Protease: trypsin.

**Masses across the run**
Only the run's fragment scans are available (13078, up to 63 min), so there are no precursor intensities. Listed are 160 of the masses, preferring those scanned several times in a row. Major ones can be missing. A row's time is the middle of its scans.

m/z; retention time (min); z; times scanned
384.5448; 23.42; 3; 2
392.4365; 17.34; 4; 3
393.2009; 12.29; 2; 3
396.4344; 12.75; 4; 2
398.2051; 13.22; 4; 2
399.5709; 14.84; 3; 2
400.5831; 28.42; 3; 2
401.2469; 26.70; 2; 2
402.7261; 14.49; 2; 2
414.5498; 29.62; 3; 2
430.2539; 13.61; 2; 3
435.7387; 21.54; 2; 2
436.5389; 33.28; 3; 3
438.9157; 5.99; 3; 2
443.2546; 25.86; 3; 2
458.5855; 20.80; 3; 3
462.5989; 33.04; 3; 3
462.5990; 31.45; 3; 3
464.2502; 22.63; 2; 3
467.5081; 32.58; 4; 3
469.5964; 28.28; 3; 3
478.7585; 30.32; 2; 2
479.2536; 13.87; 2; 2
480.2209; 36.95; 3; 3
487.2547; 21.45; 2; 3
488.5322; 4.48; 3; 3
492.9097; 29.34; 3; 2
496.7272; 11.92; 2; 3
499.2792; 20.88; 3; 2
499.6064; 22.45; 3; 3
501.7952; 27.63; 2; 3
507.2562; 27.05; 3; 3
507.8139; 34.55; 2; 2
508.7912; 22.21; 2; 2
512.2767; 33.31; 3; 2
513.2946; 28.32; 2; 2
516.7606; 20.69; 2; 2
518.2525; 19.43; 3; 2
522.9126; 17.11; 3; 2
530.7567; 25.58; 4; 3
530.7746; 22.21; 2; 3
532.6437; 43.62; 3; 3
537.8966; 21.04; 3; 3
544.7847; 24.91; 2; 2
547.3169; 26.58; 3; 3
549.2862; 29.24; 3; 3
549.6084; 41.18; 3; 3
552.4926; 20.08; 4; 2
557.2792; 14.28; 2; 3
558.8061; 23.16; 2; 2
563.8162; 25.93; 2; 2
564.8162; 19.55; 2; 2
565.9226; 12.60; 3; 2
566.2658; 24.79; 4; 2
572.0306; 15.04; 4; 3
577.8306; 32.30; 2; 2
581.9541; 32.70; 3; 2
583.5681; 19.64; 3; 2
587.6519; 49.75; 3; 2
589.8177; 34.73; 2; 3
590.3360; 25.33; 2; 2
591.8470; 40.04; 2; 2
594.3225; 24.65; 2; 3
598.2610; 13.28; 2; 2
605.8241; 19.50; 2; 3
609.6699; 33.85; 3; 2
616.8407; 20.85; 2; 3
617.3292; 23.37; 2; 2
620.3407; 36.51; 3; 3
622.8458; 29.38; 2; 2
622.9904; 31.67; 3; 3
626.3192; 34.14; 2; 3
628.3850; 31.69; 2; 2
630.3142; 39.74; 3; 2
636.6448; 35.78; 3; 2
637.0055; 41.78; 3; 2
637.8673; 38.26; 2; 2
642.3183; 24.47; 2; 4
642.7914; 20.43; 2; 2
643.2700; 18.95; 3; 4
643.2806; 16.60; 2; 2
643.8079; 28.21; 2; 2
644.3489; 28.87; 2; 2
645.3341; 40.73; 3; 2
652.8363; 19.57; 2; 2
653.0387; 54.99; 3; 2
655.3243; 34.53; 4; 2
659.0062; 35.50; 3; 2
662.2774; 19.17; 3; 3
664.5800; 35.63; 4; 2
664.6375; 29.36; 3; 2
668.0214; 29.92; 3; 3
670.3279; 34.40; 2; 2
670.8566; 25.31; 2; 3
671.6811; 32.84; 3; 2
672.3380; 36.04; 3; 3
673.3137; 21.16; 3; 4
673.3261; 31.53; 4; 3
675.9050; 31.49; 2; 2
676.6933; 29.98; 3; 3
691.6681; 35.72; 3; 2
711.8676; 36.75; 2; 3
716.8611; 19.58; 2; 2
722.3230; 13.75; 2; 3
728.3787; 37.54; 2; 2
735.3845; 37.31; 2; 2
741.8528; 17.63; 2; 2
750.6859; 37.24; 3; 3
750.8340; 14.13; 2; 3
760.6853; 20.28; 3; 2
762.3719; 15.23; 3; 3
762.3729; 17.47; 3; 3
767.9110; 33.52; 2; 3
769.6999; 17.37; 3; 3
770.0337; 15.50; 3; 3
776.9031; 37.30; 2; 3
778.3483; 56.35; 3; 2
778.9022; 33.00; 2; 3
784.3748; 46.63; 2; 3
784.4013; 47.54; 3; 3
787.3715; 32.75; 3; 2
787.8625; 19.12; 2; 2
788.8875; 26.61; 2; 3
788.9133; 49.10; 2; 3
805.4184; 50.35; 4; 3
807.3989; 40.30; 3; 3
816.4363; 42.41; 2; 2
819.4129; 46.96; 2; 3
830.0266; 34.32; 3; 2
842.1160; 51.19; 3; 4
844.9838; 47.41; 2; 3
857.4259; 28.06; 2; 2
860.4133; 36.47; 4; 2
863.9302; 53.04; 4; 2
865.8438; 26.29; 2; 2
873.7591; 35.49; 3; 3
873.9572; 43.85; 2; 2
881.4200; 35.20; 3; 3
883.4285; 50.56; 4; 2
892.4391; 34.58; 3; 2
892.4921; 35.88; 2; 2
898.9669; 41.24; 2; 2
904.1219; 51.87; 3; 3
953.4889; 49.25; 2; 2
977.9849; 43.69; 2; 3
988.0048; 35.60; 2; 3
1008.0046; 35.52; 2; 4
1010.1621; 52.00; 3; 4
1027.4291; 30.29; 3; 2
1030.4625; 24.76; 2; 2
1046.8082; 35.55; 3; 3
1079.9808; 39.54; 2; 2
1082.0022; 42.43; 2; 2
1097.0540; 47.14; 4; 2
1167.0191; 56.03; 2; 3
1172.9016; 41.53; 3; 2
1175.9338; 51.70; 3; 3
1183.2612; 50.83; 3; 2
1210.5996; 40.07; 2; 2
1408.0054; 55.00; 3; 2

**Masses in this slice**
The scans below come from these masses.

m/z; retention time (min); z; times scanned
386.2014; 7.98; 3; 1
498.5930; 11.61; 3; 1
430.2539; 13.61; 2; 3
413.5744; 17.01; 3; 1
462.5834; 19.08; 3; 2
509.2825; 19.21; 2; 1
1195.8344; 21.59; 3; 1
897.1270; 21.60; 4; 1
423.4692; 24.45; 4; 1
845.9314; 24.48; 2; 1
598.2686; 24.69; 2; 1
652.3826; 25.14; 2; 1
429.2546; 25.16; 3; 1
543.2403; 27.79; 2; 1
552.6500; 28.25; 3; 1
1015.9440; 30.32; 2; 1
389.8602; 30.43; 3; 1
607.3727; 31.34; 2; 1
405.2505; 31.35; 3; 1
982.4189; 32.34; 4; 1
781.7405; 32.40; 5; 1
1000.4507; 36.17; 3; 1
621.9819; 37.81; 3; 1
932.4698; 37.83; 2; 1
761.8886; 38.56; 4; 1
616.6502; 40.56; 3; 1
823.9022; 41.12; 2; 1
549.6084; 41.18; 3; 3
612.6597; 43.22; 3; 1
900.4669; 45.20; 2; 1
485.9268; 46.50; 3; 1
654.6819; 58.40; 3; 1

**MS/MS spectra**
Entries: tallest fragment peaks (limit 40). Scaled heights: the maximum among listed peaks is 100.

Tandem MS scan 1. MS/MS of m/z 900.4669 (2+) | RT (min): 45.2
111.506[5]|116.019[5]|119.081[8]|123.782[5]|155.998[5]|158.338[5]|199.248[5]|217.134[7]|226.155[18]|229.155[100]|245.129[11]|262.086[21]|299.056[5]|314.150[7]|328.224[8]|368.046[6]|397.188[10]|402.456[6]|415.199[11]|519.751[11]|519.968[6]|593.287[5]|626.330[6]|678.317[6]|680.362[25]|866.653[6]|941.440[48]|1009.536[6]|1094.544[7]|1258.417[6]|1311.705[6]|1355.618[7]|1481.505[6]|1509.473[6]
First choice: TC[Carbamidomethyl]PKPDELPFSTVVPL (90%)
Fragment ions: 217.134 PF-CO internal, 226.155 PK internal, 229.155 y2+, 245.129 PF internal, 262.086 b2+, 328.224 y3+, 519.751 b9++, 593.287 b10++, 678.317 b12-H2O++, 680.362 PKPDEL internal, 941.440 b8+, 1355.618 b12-H2O+

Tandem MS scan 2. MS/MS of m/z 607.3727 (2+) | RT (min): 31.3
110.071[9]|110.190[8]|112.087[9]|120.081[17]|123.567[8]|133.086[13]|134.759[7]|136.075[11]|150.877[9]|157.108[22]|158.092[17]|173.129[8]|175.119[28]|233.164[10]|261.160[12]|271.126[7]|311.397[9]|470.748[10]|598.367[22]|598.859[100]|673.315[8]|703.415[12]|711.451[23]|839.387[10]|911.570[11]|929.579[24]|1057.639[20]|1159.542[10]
First choice: RQLLSLLSAGR (99%)
Fragment ions: 112.087 Imm-R-NH3, 157.108 y1-H2O+, 158.092 y1-NH3+, 175.119 y1+, 598.367 b5+, 598.859 parent-NH3++, 703.415 y7+, 711.451 b6+, 911.570 b8+, 929.579 y9+, 1057.639 y10+

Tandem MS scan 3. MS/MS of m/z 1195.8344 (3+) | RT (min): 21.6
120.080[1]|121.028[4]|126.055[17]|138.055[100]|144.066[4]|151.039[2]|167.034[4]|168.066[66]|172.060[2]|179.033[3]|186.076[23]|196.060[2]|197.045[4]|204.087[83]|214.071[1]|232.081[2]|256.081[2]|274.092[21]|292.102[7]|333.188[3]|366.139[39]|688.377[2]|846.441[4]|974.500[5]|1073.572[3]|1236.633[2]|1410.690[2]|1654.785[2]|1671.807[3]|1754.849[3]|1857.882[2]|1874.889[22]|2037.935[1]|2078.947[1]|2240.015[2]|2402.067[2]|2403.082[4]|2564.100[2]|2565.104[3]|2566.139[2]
First choice: FN[Glycan:HexNAc4Hex5NeuAc1]SSYVQGTNQITGR (90%)
Fragment ions: 120.080 Imm-F, 138.055 ox HexNAc fragment, 144.066 ox HexNAc fragment, 168.066 ox HexNAc-2H2O, 186.076 ox HexNAc-H2O, 204.087 ox HexNAc, 274.092 ox NeuAc-H2O, 292.102 ox NeuAc, 333.188 y3+, 366.139 ox HexHexNAc, 688.377 y6+, 846.441 y8+, 974.500 y9+, 1073.572 y10+, 1236.633 y11+, 1410.690 y13+, 1671.807 Y0+, 1874.889 Y1+, 2240.015 Y3+, 2402.067 Y4+, 2403.082 Y4+ M+1, 2564.100 Y5+, 2565.104 Y5+ M+1

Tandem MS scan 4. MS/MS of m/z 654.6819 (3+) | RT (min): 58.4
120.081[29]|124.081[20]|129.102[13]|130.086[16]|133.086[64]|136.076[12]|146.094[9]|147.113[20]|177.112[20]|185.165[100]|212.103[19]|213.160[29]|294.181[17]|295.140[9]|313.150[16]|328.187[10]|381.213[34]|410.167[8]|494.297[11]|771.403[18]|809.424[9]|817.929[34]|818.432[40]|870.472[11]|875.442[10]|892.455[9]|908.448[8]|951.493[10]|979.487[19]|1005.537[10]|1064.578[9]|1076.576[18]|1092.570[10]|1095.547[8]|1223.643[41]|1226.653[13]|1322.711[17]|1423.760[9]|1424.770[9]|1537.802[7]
First choice: none found

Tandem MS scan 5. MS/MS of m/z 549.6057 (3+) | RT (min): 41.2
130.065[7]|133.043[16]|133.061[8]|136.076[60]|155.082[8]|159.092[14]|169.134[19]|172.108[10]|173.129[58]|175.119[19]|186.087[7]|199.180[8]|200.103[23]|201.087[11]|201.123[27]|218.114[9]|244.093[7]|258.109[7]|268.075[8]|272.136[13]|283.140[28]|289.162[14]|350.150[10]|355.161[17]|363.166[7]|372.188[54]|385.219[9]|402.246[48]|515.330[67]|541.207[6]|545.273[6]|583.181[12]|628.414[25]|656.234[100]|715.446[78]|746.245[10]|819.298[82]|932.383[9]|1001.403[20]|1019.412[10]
First choice: SIAQYWLGC[Carbamidomethyl]PVPGQA (60%); something unlisted (40%)
Fragment ions: 133.043 Imm-C(cam), 136.076 Imm-Y, 159.092 Imm-W, 173.129 a2+, 200.103 y2-H2O+, 201.087 y2-NH3+, 201.123 b2+, 218.114 y2+, 258.109 y3-NH3+, 283.140 PGQ internal, 355.161 y4-NH3+, 363.166 AQY internal, 372.188 y4+, 545.273 b5-H2O+

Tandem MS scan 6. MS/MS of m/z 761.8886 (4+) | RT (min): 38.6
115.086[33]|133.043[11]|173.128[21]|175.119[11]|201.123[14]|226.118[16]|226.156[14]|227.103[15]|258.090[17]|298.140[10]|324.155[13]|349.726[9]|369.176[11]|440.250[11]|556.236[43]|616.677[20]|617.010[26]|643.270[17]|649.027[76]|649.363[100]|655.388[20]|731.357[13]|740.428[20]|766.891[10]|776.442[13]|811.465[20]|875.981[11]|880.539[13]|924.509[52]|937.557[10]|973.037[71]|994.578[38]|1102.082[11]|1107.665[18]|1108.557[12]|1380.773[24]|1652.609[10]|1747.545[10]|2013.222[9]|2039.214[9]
First choice: SLSPQAGSDPC[Carbamidomethyl]PPEAAVC[Carbamidomethyl]LLGGPKPVNLGR (90%)
Fragment ions: 133.043 Imm-C(cam), 173.128 a2+, 175.119 y1+, 201.123 b2+, 226.118 PQ internal, 226.156 PK internal, 227.103 PE internal, 258.090 PC[Carbamidomethyl] internal, 298.140 PEA internal, 324.155 PPE internal, 369.176 PEAA internal, 556.236 PQAGSD internal, 616.677 y18+++, 617.010 y18+++ M+1, 649.027 y19+++, 649.363 y19+++ M+1, 655.388 y6+, 740.428 y14++, 811.465 y16++, 875.981 y17++, 880.539 y8+, 924.509 y18++, 937.557 y9+, 973.037 y19++, 994.578 y10+, 1107.665 y11+, 1380.773 y13+

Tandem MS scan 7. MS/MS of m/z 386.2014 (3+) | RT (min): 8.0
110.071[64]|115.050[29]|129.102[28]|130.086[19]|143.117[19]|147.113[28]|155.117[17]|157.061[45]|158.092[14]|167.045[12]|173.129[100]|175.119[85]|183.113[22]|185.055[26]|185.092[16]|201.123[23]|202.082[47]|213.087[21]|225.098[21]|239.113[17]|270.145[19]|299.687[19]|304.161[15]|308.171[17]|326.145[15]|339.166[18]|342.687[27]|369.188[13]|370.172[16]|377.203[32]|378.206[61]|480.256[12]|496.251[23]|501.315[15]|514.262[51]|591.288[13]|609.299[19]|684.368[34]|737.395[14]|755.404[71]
First choice: SNTVAGIHTEK (90%)
Fragment ions: 110.071 Imm-H, 129.102 y1-H2O+, 130.086 y1-NH3+, 147.113 y1+, 173.129 TV-CO internal, 183.113 TV-H2O internal, 185.055 b2-NH3+, 201.123 TV internal, 202.082 b2+, 239.113 HT internal, 308.171 GIH internal, 342.687 y6++, 377.203 y3+, 378.206 y7++, 496.251 y4-H2O+, 514.262 y4+, 684.368 y6+, 737.395 y7-H2O+, 755.404 y7+

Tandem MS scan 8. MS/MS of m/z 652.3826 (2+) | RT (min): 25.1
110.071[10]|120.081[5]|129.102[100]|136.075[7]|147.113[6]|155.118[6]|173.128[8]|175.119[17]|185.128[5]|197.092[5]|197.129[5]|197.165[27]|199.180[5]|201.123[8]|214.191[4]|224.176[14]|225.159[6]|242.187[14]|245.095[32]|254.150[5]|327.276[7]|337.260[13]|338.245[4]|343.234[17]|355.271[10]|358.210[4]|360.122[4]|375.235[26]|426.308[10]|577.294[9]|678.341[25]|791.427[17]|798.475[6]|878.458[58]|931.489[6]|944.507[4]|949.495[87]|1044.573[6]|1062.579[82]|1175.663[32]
First choice: KLIASLTSDSLR (99%)
Fragment ions: 173.128 SL-CO internal, 175.119 y1+, 185.128 IA internal, 201.123 SL internal, 214.191 a2+, 224.176 b2-H2O+, 225.159 b2-NH3+, 242.187 b2+, 327.276 a3+, 337.260 b3-H2O+, 338.245 b3-NH3+, 355.271 b3+, 358.210 y3-NH3+, 375.235 y3+, 426.308 b4+, 577.294 y5+, 678.341 y6+, 791.427 y7+, 878.458 y8+, 931.489 y9-H2O+, 949.495 y9+, 1044.573 y10-H2O+, 1062.579 y10+, 1175.663 y11+

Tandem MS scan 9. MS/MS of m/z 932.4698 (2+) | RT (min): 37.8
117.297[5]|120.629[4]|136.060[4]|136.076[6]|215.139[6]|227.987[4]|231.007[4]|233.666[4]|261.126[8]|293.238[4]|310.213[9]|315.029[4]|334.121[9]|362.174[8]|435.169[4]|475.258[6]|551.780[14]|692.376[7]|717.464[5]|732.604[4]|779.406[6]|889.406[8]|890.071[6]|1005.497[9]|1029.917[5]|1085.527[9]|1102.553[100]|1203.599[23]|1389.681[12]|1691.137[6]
First choice: ITIM[Oxidation]WTPPESPVTGYR (90%)
Fragment ions: 136.076 Imm-Y, 215.139 b2+, 261.126 IM[Oxidation] internal, 310.213 b3-H2O+, 334.121 M[Oxidation]W internal, 362.174 TIM[Oxidation] internal, 435.169 M[Oxidation]WT internal, 475.258 b4+, 551.780 y10++, 692.376 y6+, 779.406 y7+, 1005.497 y9+, 1085.527 b9+, 1102.553 y10+, 1203.599 y11+, 1389.681 y12+

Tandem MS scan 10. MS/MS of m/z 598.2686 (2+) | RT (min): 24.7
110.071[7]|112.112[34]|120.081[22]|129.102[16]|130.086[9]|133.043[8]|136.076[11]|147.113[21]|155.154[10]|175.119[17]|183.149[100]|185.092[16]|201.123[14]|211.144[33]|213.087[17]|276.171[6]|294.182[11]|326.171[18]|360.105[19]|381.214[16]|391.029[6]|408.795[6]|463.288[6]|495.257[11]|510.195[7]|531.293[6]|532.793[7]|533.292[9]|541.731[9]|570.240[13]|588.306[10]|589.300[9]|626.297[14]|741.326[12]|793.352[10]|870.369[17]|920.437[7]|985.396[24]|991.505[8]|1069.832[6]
First choice: [Delta:H(2)C(2)]-LADEDMNSFK (85%); something unlisted (15%)
Fragment ions: 112.112 a1+, 120.081 Imm-F, 129.102 y1-H2O+, 130.086 y1-NH3+, 147.113 y1+, 183.149 a2+, 211.144 b2+, 276.171 y2-H2O+, 294.182 y2+, 326.171 b3+, 360.105 DED internal, 381.214 y3+, 495.257 y4+, 570.240 b5+, 626.297 y5+, 741.326 y6+, 870.369 y7+, 985.396 y8+

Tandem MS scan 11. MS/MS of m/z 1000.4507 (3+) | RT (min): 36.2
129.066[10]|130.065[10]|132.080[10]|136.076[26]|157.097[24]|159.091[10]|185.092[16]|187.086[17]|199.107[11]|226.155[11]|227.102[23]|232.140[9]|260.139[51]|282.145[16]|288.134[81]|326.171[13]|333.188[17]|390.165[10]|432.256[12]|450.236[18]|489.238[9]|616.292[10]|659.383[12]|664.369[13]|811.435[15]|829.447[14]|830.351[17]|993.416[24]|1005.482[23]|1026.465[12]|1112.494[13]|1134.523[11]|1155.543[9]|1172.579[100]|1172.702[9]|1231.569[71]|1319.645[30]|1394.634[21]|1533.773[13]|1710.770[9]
First choice: TWYPEVPKC[Carbamidomethyl]EWEYPEGC[Carbamidomethyl]EQVVTGR (90%)
Fragment ions: 136.076 Imm-Y, 159.091 Imm-W, 199.107 PE-CO internal, 226.155 PK internal, 227.102 PE internal, 232.140 y2+, 260.139 a2+, 288.134 b2+, 326.171 PEV internal, 333.188 y3+, 390.165 YPE internal, 432.256 y4+, 489.238 YPEV internal, 616.292 y11++, 659.383 y6+, 830.351 PKC[Carbamidomethyl]EWE internal, 1005.482 y9+, 1112.494 y18++, 1134.523 y10+, 1231.569 y11+, 1394.634 y12+

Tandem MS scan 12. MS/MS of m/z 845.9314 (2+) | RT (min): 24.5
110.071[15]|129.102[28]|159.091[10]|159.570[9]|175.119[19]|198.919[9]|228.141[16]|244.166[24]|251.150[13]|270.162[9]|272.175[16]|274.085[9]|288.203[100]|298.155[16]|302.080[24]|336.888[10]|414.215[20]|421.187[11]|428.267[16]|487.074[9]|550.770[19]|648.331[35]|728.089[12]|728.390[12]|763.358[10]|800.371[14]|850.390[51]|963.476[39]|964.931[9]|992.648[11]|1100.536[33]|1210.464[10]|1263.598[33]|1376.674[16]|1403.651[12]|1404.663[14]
First choice: KWIYHLSDGSTDLR (99%)
Fragment ions: 110.071 Imm-H, 159.091 Imm-W, 175.119 y1+, 251.150 HL internal, 288.203 y2+, 298.155 b2-NH3+, 414.215 IYH internal, 428.267 b3+, 648.331 y6+, 728.390 b5+, 763.358 y7+, 850.390 y8+, 963.476 y9+, 1100.536 b9+, 1263.598 y11+, 1376.674 y12+, 1403.651 b12+, 1404.663 b12+ M+1

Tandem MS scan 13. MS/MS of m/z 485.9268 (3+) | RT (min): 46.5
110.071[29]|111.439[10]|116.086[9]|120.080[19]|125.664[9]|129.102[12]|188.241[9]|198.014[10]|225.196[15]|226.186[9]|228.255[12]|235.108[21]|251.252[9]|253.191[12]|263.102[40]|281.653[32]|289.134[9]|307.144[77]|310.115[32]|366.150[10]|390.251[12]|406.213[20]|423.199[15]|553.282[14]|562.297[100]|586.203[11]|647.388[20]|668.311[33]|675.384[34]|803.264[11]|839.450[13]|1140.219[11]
First choice: [Delta:H(2)C(2)]-ILHGDLIDFVC[Carbamidomethyl]K (90%)
Fragment ions: 110.071 Imm-H, 120.080 Imm-F, 129.102 y1-H2O+, 225.196 a2+, 235.108 DF-CO internal, 253.191 b2+, 263.102 DF internal, 281.653 b5++, 289.134 y2-H2O+, 307.144 y2+, 310.115 HGD internal, 390.251 b3+, 406.213 y3+, 423.199 LHGD internal, 553.282 y4+, 562.297 b5+, 647.388 a6+, 668.311 y5+, 675.384 b6+

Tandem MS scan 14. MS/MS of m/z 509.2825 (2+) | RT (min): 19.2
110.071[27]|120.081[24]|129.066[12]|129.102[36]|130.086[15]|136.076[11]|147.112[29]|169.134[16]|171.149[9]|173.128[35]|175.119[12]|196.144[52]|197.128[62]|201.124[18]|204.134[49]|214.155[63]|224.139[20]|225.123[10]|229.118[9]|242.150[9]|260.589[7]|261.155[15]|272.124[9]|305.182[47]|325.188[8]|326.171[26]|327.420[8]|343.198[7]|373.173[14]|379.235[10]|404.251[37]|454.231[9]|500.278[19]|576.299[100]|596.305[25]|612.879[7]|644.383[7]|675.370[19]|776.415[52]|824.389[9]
First choice: QITVGDVTGK (99%)
Fragment ions: 129.102 y1-H2O+, 130.086 y1-NH3+, 147.112 y1+, 173.128 TV-CO internal, 201.124 TV internal, 204.134 y2+, 214.155 a2+, 224.139 b2-H2O+, 225.123 b2-NH3+, 242.150 b2+, 272.124 VGD internal, 305.182 y3+, 325.188 b3-H2O+, 326.171 b3-NH3+, 343.198 b3+, 373.173 TVGD internal, 404.251 y4+, 500.278 parent-H2O++, 576.299 y6+, 596.305 b6-H2O+, 675.370 y7+, 776.415 y8+

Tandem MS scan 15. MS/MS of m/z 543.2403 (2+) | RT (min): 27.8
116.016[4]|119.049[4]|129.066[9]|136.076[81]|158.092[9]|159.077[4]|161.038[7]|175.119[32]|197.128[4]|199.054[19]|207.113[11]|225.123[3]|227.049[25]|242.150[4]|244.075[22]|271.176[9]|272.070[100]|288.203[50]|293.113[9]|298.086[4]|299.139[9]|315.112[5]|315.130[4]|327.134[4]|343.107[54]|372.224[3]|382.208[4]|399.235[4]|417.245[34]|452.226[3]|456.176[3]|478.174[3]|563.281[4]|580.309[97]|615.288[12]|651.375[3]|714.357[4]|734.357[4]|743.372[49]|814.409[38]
First choice: C[Carbamidomethyl]Q[Ammonia-loss]AYYELR (90%)
Fragment ions: 136.076 Imm-Y, 158.092 y1-NH3+, 175.119 y1+, 244.075 a2+, 271.176 y2-NH3+, 272.070 b2+, 288.203 y2+, 293.113 YE internal, 299.139 YY-CO internal, 315.112 a3+, 327.134 YY internal, 343.107 b3+, 399.235 y3-H2O+, 417.245 y3+, 456.176 YYE internal, 563.281 y4-NH3+, 580.309 y4+, 743.372 y5+, 814.409 y6+

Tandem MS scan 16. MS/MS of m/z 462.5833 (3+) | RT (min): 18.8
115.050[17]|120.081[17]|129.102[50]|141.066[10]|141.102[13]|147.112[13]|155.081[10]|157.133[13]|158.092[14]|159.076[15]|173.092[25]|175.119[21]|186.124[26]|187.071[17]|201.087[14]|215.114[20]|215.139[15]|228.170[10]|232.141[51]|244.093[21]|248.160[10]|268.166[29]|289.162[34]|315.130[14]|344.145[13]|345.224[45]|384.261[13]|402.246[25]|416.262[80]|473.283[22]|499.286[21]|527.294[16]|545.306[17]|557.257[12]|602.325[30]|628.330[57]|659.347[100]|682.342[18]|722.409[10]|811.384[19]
First choice: [Carbamidomethyl]-VKVDEVGGEALGR (65%); something unlisted (35%)
Fragment ions: 115.050 GG internal, 129.102 a1+, 158.092 y1-NH3+, 159.076 GE-CO internal, 173.092 EA-CO internal, 175.119 y1+, 187.071 GE internal, 201.087 EA internal, 215.114 y2-NH3+, 228.170 KV internal, 232.141 y2+, 244.093 GGE internal, 268.166 b2-NH3+, 315.130 GGEA internal, 344.145 VDE internal, 345.224 y3+, 384.261 b3+, 416.262 y4+, 499.286 b4+, 527.294 y5-H2O+, 545.306 y5+, 602.325 y6+, 628.330 b5+, 659.347 y7+

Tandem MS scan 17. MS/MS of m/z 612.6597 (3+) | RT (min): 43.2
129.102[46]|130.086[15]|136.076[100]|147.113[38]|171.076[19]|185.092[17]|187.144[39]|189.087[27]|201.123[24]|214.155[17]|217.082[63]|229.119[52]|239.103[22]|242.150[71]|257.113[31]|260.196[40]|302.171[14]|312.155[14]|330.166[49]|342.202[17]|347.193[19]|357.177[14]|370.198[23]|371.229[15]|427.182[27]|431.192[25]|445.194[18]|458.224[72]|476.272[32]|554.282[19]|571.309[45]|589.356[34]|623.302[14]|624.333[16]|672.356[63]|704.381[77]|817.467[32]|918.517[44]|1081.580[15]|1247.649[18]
First choice: TDLQIPSYTLDLSEIK (99%)
Fragment ions: 129.102 y1-H2O+, 130.086 y1-NH3+, 136.076 Imm-Y, 147.113 y1+, 185.092 PS internal, 189.087 a2+, 201.123 LS internal, 214.155 LQ-CO internal, 217.082 b2+, 229.119 DL internal, 242.150 LQ internal, 260.196 y2+, 302.171 a3+, 312.155 b3-H2O+, 330.166 b3+, 342.202 LDL internal, 357.177 DLQ internal, 371.229 y3-H2O+, 445.194 DLSE internal, 458.224 b4+, 476.272 y4+, 554.282 b5-NH3+, 571.309 b5+, 589.356 y5+, 624.333 y11-H2O++, 704.381 y6+, 817.467 y7+, 918.517 y8+, 1081.580 y9+, 1247.649 y11-H2O+

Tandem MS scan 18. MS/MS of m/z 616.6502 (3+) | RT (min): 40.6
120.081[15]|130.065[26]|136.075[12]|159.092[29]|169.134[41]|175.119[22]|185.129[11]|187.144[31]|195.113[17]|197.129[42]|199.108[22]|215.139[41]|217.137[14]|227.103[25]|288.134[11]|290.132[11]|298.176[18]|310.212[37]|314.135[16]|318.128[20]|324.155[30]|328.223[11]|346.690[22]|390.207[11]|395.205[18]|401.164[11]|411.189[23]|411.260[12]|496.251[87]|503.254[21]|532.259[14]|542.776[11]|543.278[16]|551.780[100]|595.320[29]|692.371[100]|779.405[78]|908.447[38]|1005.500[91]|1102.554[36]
Compared with scan 9, this peptide measures about 16.00 Da lighter. Recurring here: that scan's b2+, y6+, y7+, y9+, y10+ and y10++.
First choice: ITIMWTPPESPVTGYR (99%)
Fragment ions: 136.075 Imm-Y, 159.092 Imm-W, 175.119 y1+, 187.144 a2+, 195.113 PP internal, 197.129 b2-H2O+, 199.108 TP internal, 215.139 b2+, 227.103 PE internal, 288.134 WT internal, 290.132 MW-CO internal, 298.176 PVT internal, 310.212 b3-H2O+, 314.135 PES internal, 318.128 MW internal, 324.155 PPE internal, 328.223 b3+, 346.690 y6++, 390.207 y7++, 395.205 y3+, 411.189 PPES internal, 496.251 y4+, 503.254 y9++, 532.259 TIMW internal, 542.776 y10-H2O++, 551.780 y10++, 595.320 y5+, 692.371 y6+, 779.405 y7+, 908.447 y8+, 1005.500 y9+, 1102.554 y10+

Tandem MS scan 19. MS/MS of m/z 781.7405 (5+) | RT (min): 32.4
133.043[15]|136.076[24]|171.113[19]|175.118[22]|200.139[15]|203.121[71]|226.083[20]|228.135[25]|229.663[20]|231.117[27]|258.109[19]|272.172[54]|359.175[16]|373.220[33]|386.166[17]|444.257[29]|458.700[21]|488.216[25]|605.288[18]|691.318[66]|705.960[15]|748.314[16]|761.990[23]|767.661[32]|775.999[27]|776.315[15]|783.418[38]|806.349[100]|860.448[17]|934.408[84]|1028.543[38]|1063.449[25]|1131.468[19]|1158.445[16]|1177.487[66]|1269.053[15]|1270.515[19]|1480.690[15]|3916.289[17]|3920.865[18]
First choice: MVQEQC[Carbamidomethyl]C[Carbamidomethyl]QNQLEELHC[Carbamidomethyl]ATGINLANEQDSC[Carbamidomethyl]ATPR (90%)
Fragment ions: 133.043 Imm-C(cam), 171.113 GI internal, 175.118 y1+, 200.139 VQ-CO internal, 203.121 a2+, 228.135 VQ internal, 231.117 b2+, 258.109 QE internal, 272.172 y2+, 359.175 b3+, 373.220 y3+, 386.166 QEQ internal, 444.257 y4+, 458.700 y8-H2O++, 488.216 b4+, 691.318 y6+, 748.314 a6+, 776.315 b6+, 806.349 y7+, 934.408 y8+, 1063.449 y9+, 1177.487 y10+

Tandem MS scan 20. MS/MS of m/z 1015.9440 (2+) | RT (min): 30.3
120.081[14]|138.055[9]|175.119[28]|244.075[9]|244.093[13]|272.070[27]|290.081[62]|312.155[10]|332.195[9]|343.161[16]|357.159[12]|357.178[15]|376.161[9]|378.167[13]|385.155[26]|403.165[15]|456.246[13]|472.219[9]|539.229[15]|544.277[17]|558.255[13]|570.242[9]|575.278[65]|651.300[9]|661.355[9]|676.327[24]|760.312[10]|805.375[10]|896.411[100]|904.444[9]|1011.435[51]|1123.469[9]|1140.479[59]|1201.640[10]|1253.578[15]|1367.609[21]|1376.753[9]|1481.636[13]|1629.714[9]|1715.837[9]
First choice: EC[Carbamidomethyl]IFNNLEN[Deamidated]GYTPSSER (99%)
Fragment ions: 120.081 Imm-F, 175.119 y1+, 272.070 b2-H2O+, 290.081 b2+, 357.178 NLE internal, 376.161 FNN internal, 385.155 b3-H2O+, 403.165 b3+, 558.255 y5-NH3+, 575.278 y5+, 676.327 y6+, 760.312 b6-H2O+, 896.411 y8+, 1011.435 y9+, 1140.479 y10+, 1367.609 y12+

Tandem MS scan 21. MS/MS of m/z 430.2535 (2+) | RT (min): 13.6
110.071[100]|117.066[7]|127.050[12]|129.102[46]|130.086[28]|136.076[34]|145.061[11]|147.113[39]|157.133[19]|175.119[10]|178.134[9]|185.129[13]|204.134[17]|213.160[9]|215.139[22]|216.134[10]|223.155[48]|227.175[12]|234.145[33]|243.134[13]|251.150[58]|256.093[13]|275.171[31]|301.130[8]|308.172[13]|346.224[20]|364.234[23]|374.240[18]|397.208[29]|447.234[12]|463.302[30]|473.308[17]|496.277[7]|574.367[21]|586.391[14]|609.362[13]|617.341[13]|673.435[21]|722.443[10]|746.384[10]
First choice: HLLVYSK (99%)
Fragment ions: 110.071 Imm-H, 129.102 y1-H2O+, 130.086 y1-NH3+, 136.076 Imm-Y, 147.113 y1+, 213.160 LV internal, 216.134 y2-H2O+, 223.155 a2+, 227.175 LL internal, 234.145 y2+, 251.150 b2+, 346.224 b3-H2O+, 364.234 b3+, 397.208 y3+, 463.302 b4+, 496.277 y4+, 609.362 y5+, 722.443 y6+

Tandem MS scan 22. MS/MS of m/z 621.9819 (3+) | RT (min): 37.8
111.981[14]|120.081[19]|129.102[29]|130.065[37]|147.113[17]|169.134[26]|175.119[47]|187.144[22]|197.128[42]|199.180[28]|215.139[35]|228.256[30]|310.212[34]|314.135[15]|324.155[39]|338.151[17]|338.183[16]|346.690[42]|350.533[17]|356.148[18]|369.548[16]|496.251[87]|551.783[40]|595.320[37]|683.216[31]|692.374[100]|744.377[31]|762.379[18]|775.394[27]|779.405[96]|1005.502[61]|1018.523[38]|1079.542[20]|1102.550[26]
Same neutral mass as scan 9, at another charge and at about the same time. The peaks in common include scan 9's b2+, y6+, y7+, y9+, y10+ and y10++.
First choice: ITIM[Oxidation]WTPPESPVTGYR (98%)
Fragment ions: 175.119 y1+, 187.144 a2+, 197.128 b2-H2O+, 215.139 b2+, 310.212 b3-H2O+, 314.135 PES internal, 324.155 PPE internal, 338.183 y2+, 346.690 y6++, 496.251 y4+, 551.783 y10++, 595.320 y5+, 692.374 y6+, 744.377 b6-H2O+, 762.379 b6+, 779.405 y7+, 1005.502 y9+, 1102.550 y10+

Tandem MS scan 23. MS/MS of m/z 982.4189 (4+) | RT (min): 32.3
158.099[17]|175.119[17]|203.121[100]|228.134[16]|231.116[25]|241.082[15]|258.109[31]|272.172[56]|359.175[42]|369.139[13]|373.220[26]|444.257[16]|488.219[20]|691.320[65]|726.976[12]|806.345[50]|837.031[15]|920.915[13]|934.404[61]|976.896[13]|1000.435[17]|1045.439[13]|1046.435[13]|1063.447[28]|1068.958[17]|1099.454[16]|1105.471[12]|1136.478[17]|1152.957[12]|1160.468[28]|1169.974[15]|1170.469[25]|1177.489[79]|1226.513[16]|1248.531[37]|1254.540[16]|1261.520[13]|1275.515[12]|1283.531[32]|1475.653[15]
First choice: no reliable match

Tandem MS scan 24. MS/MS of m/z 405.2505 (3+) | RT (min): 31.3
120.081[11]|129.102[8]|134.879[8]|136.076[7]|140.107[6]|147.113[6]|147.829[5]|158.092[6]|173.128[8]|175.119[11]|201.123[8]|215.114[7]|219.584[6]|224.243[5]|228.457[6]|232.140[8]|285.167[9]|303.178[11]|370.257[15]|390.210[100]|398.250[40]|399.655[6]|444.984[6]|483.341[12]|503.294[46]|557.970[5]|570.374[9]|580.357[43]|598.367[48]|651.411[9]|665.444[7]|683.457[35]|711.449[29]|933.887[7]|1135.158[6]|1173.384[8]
Same neutral mass as scan 2, in a different charge state and at about the same time. Shared peaks include scan 2's b5+, b6+ and y1+.
First choice: RQLLSLLSAGR (99%)
Fragment ions: 158.092 y1-NH3+, 173.128 LS-CO internal, 175.119 y1+, 201.123 LS internal, 215.114 y2-NH3+, 232.140 y2+, 285.167 b2+, 303.178 y3+, 370.257 a3+, 390.210 y4+, 398.250 b3+, 503.294 y5+, 570.374 a5+, 580.357 b5-H2O+, 598.367 b5+, 683.457 a6+, 711.449 b6+

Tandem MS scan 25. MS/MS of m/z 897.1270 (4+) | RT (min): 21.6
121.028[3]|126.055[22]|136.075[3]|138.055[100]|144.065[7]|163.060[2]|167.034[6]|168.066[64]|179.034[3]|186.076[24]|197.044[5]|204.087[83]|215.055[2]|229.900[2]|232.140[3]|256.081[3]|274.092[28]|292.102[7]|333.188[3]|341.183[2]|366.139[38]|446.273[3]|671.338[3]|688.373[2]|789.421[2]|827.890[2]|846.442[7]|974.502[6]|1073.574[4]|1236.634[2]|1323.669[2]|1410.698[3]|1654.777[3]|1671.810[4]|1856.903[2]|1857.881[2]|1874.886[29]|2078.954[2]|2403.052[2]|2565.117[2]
First choice: FN[Glycan:HexNAc4Hex5NeuAc1]SSYVQGTNQITGR (90%)
Fragment ions: 136.075 Imm-Y, 138.055 ox HexNAc fragment, 144.065 ox HexNAc fragment, 168.066 ox HexNAc-2H2O, 186.076 ox HexNAc-H2O, 204.087 ox HexNAc, 232.140 y2+, 274.092 ox NeuAc-H2O, 292.102 ox NeuAc, 333.188 y3+, 366.139 ox HexHexNAc, 446.273 y4+, 688.373 y6+, 789.421 y7+, 846.442 y8+, 974.502 y9+, 1073.574 y10+, 1236.634 y11+, 1323.669 y12+, 1410.698 y13+, 1671.810 Y0+, 1874.886 Y1+

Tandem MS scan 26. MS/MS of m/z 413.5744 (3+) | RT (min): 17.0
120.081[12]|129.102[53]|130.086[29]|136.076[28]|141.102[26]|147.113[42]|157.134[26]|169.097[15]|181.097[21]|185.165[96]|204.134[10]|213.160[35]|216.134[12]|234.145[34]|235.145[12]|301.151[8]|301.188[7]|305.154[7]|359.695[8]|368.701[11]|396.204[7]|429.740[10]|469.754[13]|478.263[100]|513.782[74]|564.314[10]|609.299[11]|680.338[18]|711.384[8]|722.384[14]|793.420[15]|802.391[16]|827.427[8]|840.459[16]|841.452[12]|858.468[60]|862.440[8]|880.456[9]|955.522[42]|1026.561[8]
First choice: VLAPPREELSK (99%)
Fragment ions: 129.102 y1-H2O+, 130.086 y1-NH3+, 141.102 AP-CO internal, 147.113 y1+, 169.097 AP internal, 185.165 a2+, 213.160 b2+, 216.134 y2-H2O+, 234.145 y2+, 429.740 y7++, 469.754 y8-NH3++, 478.263 y8++, 513.782 y9++, 609.299 PPREE internal, 722.384 PPREEL internal, 840.459 y7-H2O+, 858.468 y7+, 955.522 y8+, 1026.561 y9+

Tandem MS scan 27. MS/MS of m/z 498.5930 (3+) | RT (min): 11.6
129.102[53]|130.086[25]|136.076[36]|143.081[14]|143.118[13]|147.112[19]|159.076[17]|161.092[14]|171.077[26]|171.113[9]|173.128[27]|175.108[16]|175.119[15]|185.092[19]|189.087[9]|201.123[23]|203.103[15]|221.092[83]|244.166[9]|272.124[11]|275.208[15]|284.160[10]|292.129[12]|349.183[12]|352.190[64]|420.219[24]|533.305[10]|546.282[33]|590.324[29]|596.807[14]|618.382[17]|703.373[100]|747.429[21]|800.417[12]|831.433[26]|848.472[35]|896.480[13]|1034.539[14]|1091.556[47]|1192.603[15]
First choice: ISTTGGETEETLKK (99%)
Fragment ions: 129.102 y1-H2O+, 130.086 y1-NH3+, 147.112 y1+, 173.128 a2+, 201.123 b2+, 275.208 y2+, 284.160 b3-H2O+, 546.282 y10++, 596.807 y11++, 618.382 y5+, 747.429 y6+, 848.472 y7+, 1034.539 y9+, 1091.556 y10+, 1192.603 y11+

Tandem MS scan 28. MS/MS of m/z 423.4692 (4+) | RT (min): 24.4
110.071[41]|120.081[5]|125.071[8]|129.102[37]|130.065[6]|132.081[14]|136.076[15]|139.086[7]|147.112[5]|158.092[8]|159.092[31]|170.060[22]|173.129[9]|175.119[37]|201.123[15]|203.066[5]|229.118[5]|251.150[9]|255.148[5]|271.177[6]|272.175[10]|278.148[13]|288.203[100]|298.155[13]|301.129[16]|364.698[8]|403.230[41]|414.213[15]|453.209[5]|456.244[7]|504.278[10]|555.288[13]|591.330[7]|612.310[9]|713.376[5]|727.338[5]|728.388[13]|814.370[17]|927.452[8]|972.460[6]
Same neutral mass as scan 12, at another charge and at about the same time. Shared peaks include scan 12's b5+, y1+ and y2+.
First choice: KWIYHLSDGSTDLR (99%)
Fragment ions: 110.071 Imm-H, 136.076 Imm-Y, 158.092 b2++, 159.092 Imm-W, 173.129 LS-CO internal, 175.119 y1+, 201.123 LS internal, 203.066 SD internal, 229.118 DL internal, 251.150 HL internal, 271.177 y2-NH3+, 288.203 y2+, 298.155 b2-NH3+, 301.129 YH internal, 364.698 b5++, 403.230 y3+, 414.213 IYH internal, 453.209 HLSD internal, 456.244 b7-NH3++, 504.278 y4+, 591.330 b4+, 728.388 b5+

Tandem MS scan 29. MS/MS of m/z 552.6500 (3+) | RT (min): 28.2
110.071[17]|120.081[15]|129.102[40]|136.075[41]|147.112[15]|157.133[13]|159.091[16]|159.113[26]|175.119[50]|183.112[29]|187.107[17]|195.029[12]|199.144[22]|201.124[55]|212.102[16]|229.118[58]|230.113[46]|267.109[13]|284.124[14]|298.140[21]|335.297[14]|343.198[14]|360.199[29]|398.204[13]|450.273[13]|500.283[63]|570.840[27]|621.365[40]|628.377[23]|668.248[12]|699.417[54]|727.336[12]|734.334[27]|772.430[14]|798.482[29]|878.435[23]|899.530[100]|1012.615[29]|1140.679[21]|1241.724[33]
First choice: IDSVTGAITVAKPLDR (99%)
Fragment ions: 159.113 SV-CO internal, 175.119 y1+, 187.107 SV internal, 201.124 a2+, 212.102 TGA-H2O internal, 229.118 b2+, 230.113 TGA internal, 298.140 b3-H2O+, 343.198 TGAI internal, 450.273 y8++, 500.283 y4+, 570.840 y11++, 621.365 y12++, 628.377 y5+, 699.417 y6+, 798.482 y7+, 899.530 y8+, 1012.615 y9+, 1140.679 y11+, 1241.724 y12+

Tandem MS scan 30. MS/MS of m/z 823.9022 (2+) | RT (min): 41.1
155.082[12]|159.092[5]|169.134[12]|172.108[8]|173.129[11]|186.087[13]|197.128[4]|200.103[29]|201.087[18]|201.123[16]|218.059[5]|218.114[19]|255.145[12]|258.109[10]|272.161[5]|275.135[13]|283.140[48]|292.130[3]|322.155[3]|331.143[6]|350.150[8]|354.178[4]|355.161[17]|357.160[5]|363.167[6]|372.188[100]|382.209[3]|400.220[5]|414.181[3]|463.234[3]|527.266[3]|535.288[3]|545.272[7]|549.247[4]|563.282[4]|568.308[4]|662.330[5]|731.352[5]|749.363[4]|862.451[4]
First choice: SIAQYWLGC[Carbamidomethyl]PVPGQA (99%)
Fragment ions: 155.082 PG internal, 159.092 Imm-W, 169.134 PV-CO internal, 173.129 a2+, 186.087 GQ internal, 197.128 PV internal, 200.103 y2-H2O+, 201.087 y2-NH3+, 201.123 b2+, 218.059 GC[Carbamidomethyl] internal, 218.114 y2+, 258.109 y3-NH3+, 272.161 b3+, 275.135 y3+, 283.140 PGQ internal, 292.130 QY internal, 322.155 YW-CO internal, 331.143 LGC[Carbamidomethyl] internal, 350.150 YW internal, 354.178 y4-H2O+, 355.161 y4-NH3+, 357.160 C[Carbamidomethyl]PV internal, 363.167 AQY internal, 372.188 y4+, 382.209 b4-H2O+, 400.220 b4+, 414.181 GC[Carbamidomethyl]PV internal, 463.234 YWL internal, 535.288 a5+, 545.272 b5-H2O+, 549.247 AQYW internal, 563.282 b5+, 568.308 y6+, 731.352 b6-H2O+, 749.363 b6+, 862.451 b7+

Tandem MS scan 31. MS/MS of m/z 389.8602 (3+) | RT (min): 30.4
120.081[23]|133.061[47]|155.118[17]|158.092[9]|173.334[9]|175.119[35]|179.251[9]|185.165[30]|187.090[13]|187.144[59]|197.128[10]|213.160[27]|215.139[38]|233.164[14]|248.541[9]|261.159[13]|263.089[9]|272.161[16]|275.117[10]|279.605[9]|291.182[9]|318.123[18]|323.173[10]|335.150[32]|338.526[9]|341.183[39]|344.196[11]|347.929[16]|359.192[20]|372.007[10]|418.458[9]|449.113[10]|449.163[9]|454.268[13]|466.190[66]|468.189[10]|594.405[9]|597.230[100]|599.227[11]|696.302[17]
First choice: TLGSIVMMC[Carbamidomethyl]R (99%)
Fragment ions: 158.092 y1-NH3+, 175.119 y1+, 185.165 IV-CO internal, 187.144 a2+, 197.128 b2-H2O+, 213.160 IV internal, 215.139 b2+, 263.089 MM internal, 272.161 b3+, 318.123 y2-NH3+, 335.150 y2+, 341.183 b4-H2O+, 359.192 b4+, 449.163 y3-NH3+, 454.268 b5-H2O+, 466.190 y3+, 597.230 y4+, 696.302 y5+

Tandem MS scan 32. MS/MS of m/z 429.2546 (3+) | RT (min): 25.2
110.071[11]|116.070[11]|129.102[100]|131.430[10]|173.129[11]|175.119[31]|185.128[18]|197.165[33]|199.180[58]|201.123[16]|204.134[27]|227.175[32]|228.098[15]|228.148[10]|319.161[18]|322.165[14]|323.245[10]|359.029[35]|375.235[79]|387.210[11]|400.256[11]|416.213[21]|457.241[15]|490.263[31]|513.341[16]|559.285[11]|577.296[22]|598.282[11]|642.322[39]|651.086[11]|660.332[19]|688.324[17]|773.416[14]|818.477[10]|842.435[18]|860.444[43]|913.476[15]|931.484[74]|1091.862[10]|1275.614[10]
Compared with scan 8, this peptide measures about 18.01 Da lighter. Shared peaks include scan 8's y1+, y3+ and y5+. Shifted by that mass: scan 8's y6+ to 660.332, y7+ to 773.416, y8+ to 860.444, y9+ to 931.484.
First choice: KLIASLT[Dehydrated]SDSLR (85%); something unlisted (15%)
Fragment ions: 173.129 SL-CO internal, 175.119 y1+, 185.128 IA internal, 199.180 LI-CO internal, 201.123 SL internal, 227.175 LI internal, 375.235 y3+, 387.210 y7++, 457.241 y9-H2O++, 490.263 y4+, 513.341 b5+, 559.285 y5-H2O+, 577.296 y5+, 642.322 y6-H2O+, 660.332 y6+, 773.416 y7+, 842.435 y8-H2O+, 860.444 y8+, 913.476 y9-H2O+, 931.484 y9+

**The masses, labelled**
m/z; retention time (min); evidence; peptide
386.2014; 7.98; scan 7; SNTVAGIHTEK
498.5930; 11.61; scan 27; ISTTGGETEETLKK
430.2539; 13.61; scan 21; HLLVYSK
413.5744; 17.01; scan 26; VLAPPREELSK
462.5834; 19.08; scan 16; [Carbamidomethyl]-VKVDEVGGEALGR (uncertain)
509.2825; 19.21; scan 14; QITVGDVTGK
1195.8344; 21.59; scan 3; FN[Glycan:HexNAc4Hex5NeuAc1]SSYVQGTNQITGR
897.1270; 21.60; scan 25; FN[Glycan:HexNAc4Hex5NeuAc1]SSYVQGTNQITGR
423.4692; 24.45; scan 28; KWIYHLSDGSTDLR
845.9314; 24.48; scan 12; KWIYHLSDGSTDLR
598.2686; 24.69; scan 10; [Delta:H(2)C(2)]-LADEDMNSFK
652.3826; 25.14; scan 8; KLIASLTSDSLR
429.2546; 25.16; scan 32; KLIASLT[Dehydrated]SDSLR
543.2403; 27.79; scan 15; C[Carbamidomethyl]Q[Ammonia-loss]AYYELR
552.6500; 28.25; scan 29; IDSVTGAITVAKPLDR
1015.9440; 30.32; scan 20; EC[Carbamidomethyl]IFNNLEN[Deamidated]GYTPSSER
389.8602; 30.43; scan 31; TLGSIVMMC[Carbamidomethyl]R
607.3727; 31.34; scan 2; RQLLSLLSAGR
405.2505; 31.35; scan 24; RQLLSLLSAGR
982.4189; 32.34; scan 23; unknown
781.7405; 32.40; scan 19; MVQEQC[Carbamidomethyl]C[Carbamidomethyl]QNQLEELHC[Carbamidomethyl]ATGINLANEQDSC[Carbamidomethyl]ATPR
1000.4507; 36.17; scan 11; TWYPEVPKC[Carbamidomethyl]EWEYPEGC[Carbamidomethyl]EQVVTGR
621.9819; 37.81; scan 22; ITIM[Oxidation]WTPPESPVTGYR
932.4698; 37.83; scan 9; ITIM[Oxidation]WTPPESPVTGYR
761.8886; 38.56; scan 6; SLSPQAGSDPC[Carbamidomethyl]PPEAAVC[Carbamidomethyl]LLGGPKPVNLGR
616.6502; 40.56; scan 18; ITIMWTPPESPVTGYR
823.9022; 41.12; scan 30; SIAQYWLGC[Carbamidomethyl]PVPGQA
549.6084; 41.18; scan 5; SIAQYWLGC[Carbamidomethyl]PVPGQA (uncertain)
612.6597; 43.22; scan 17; TDLQIPSYTLDLSEIK
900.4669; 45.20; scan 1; TC[Carbamidomethyl]PKPDELPFSTVVPL
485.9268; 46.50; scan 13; [Delta:H(2)C(2)]-ILHGDLIDFVC[Carbamidomethyl]K
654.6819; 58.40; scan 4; unknown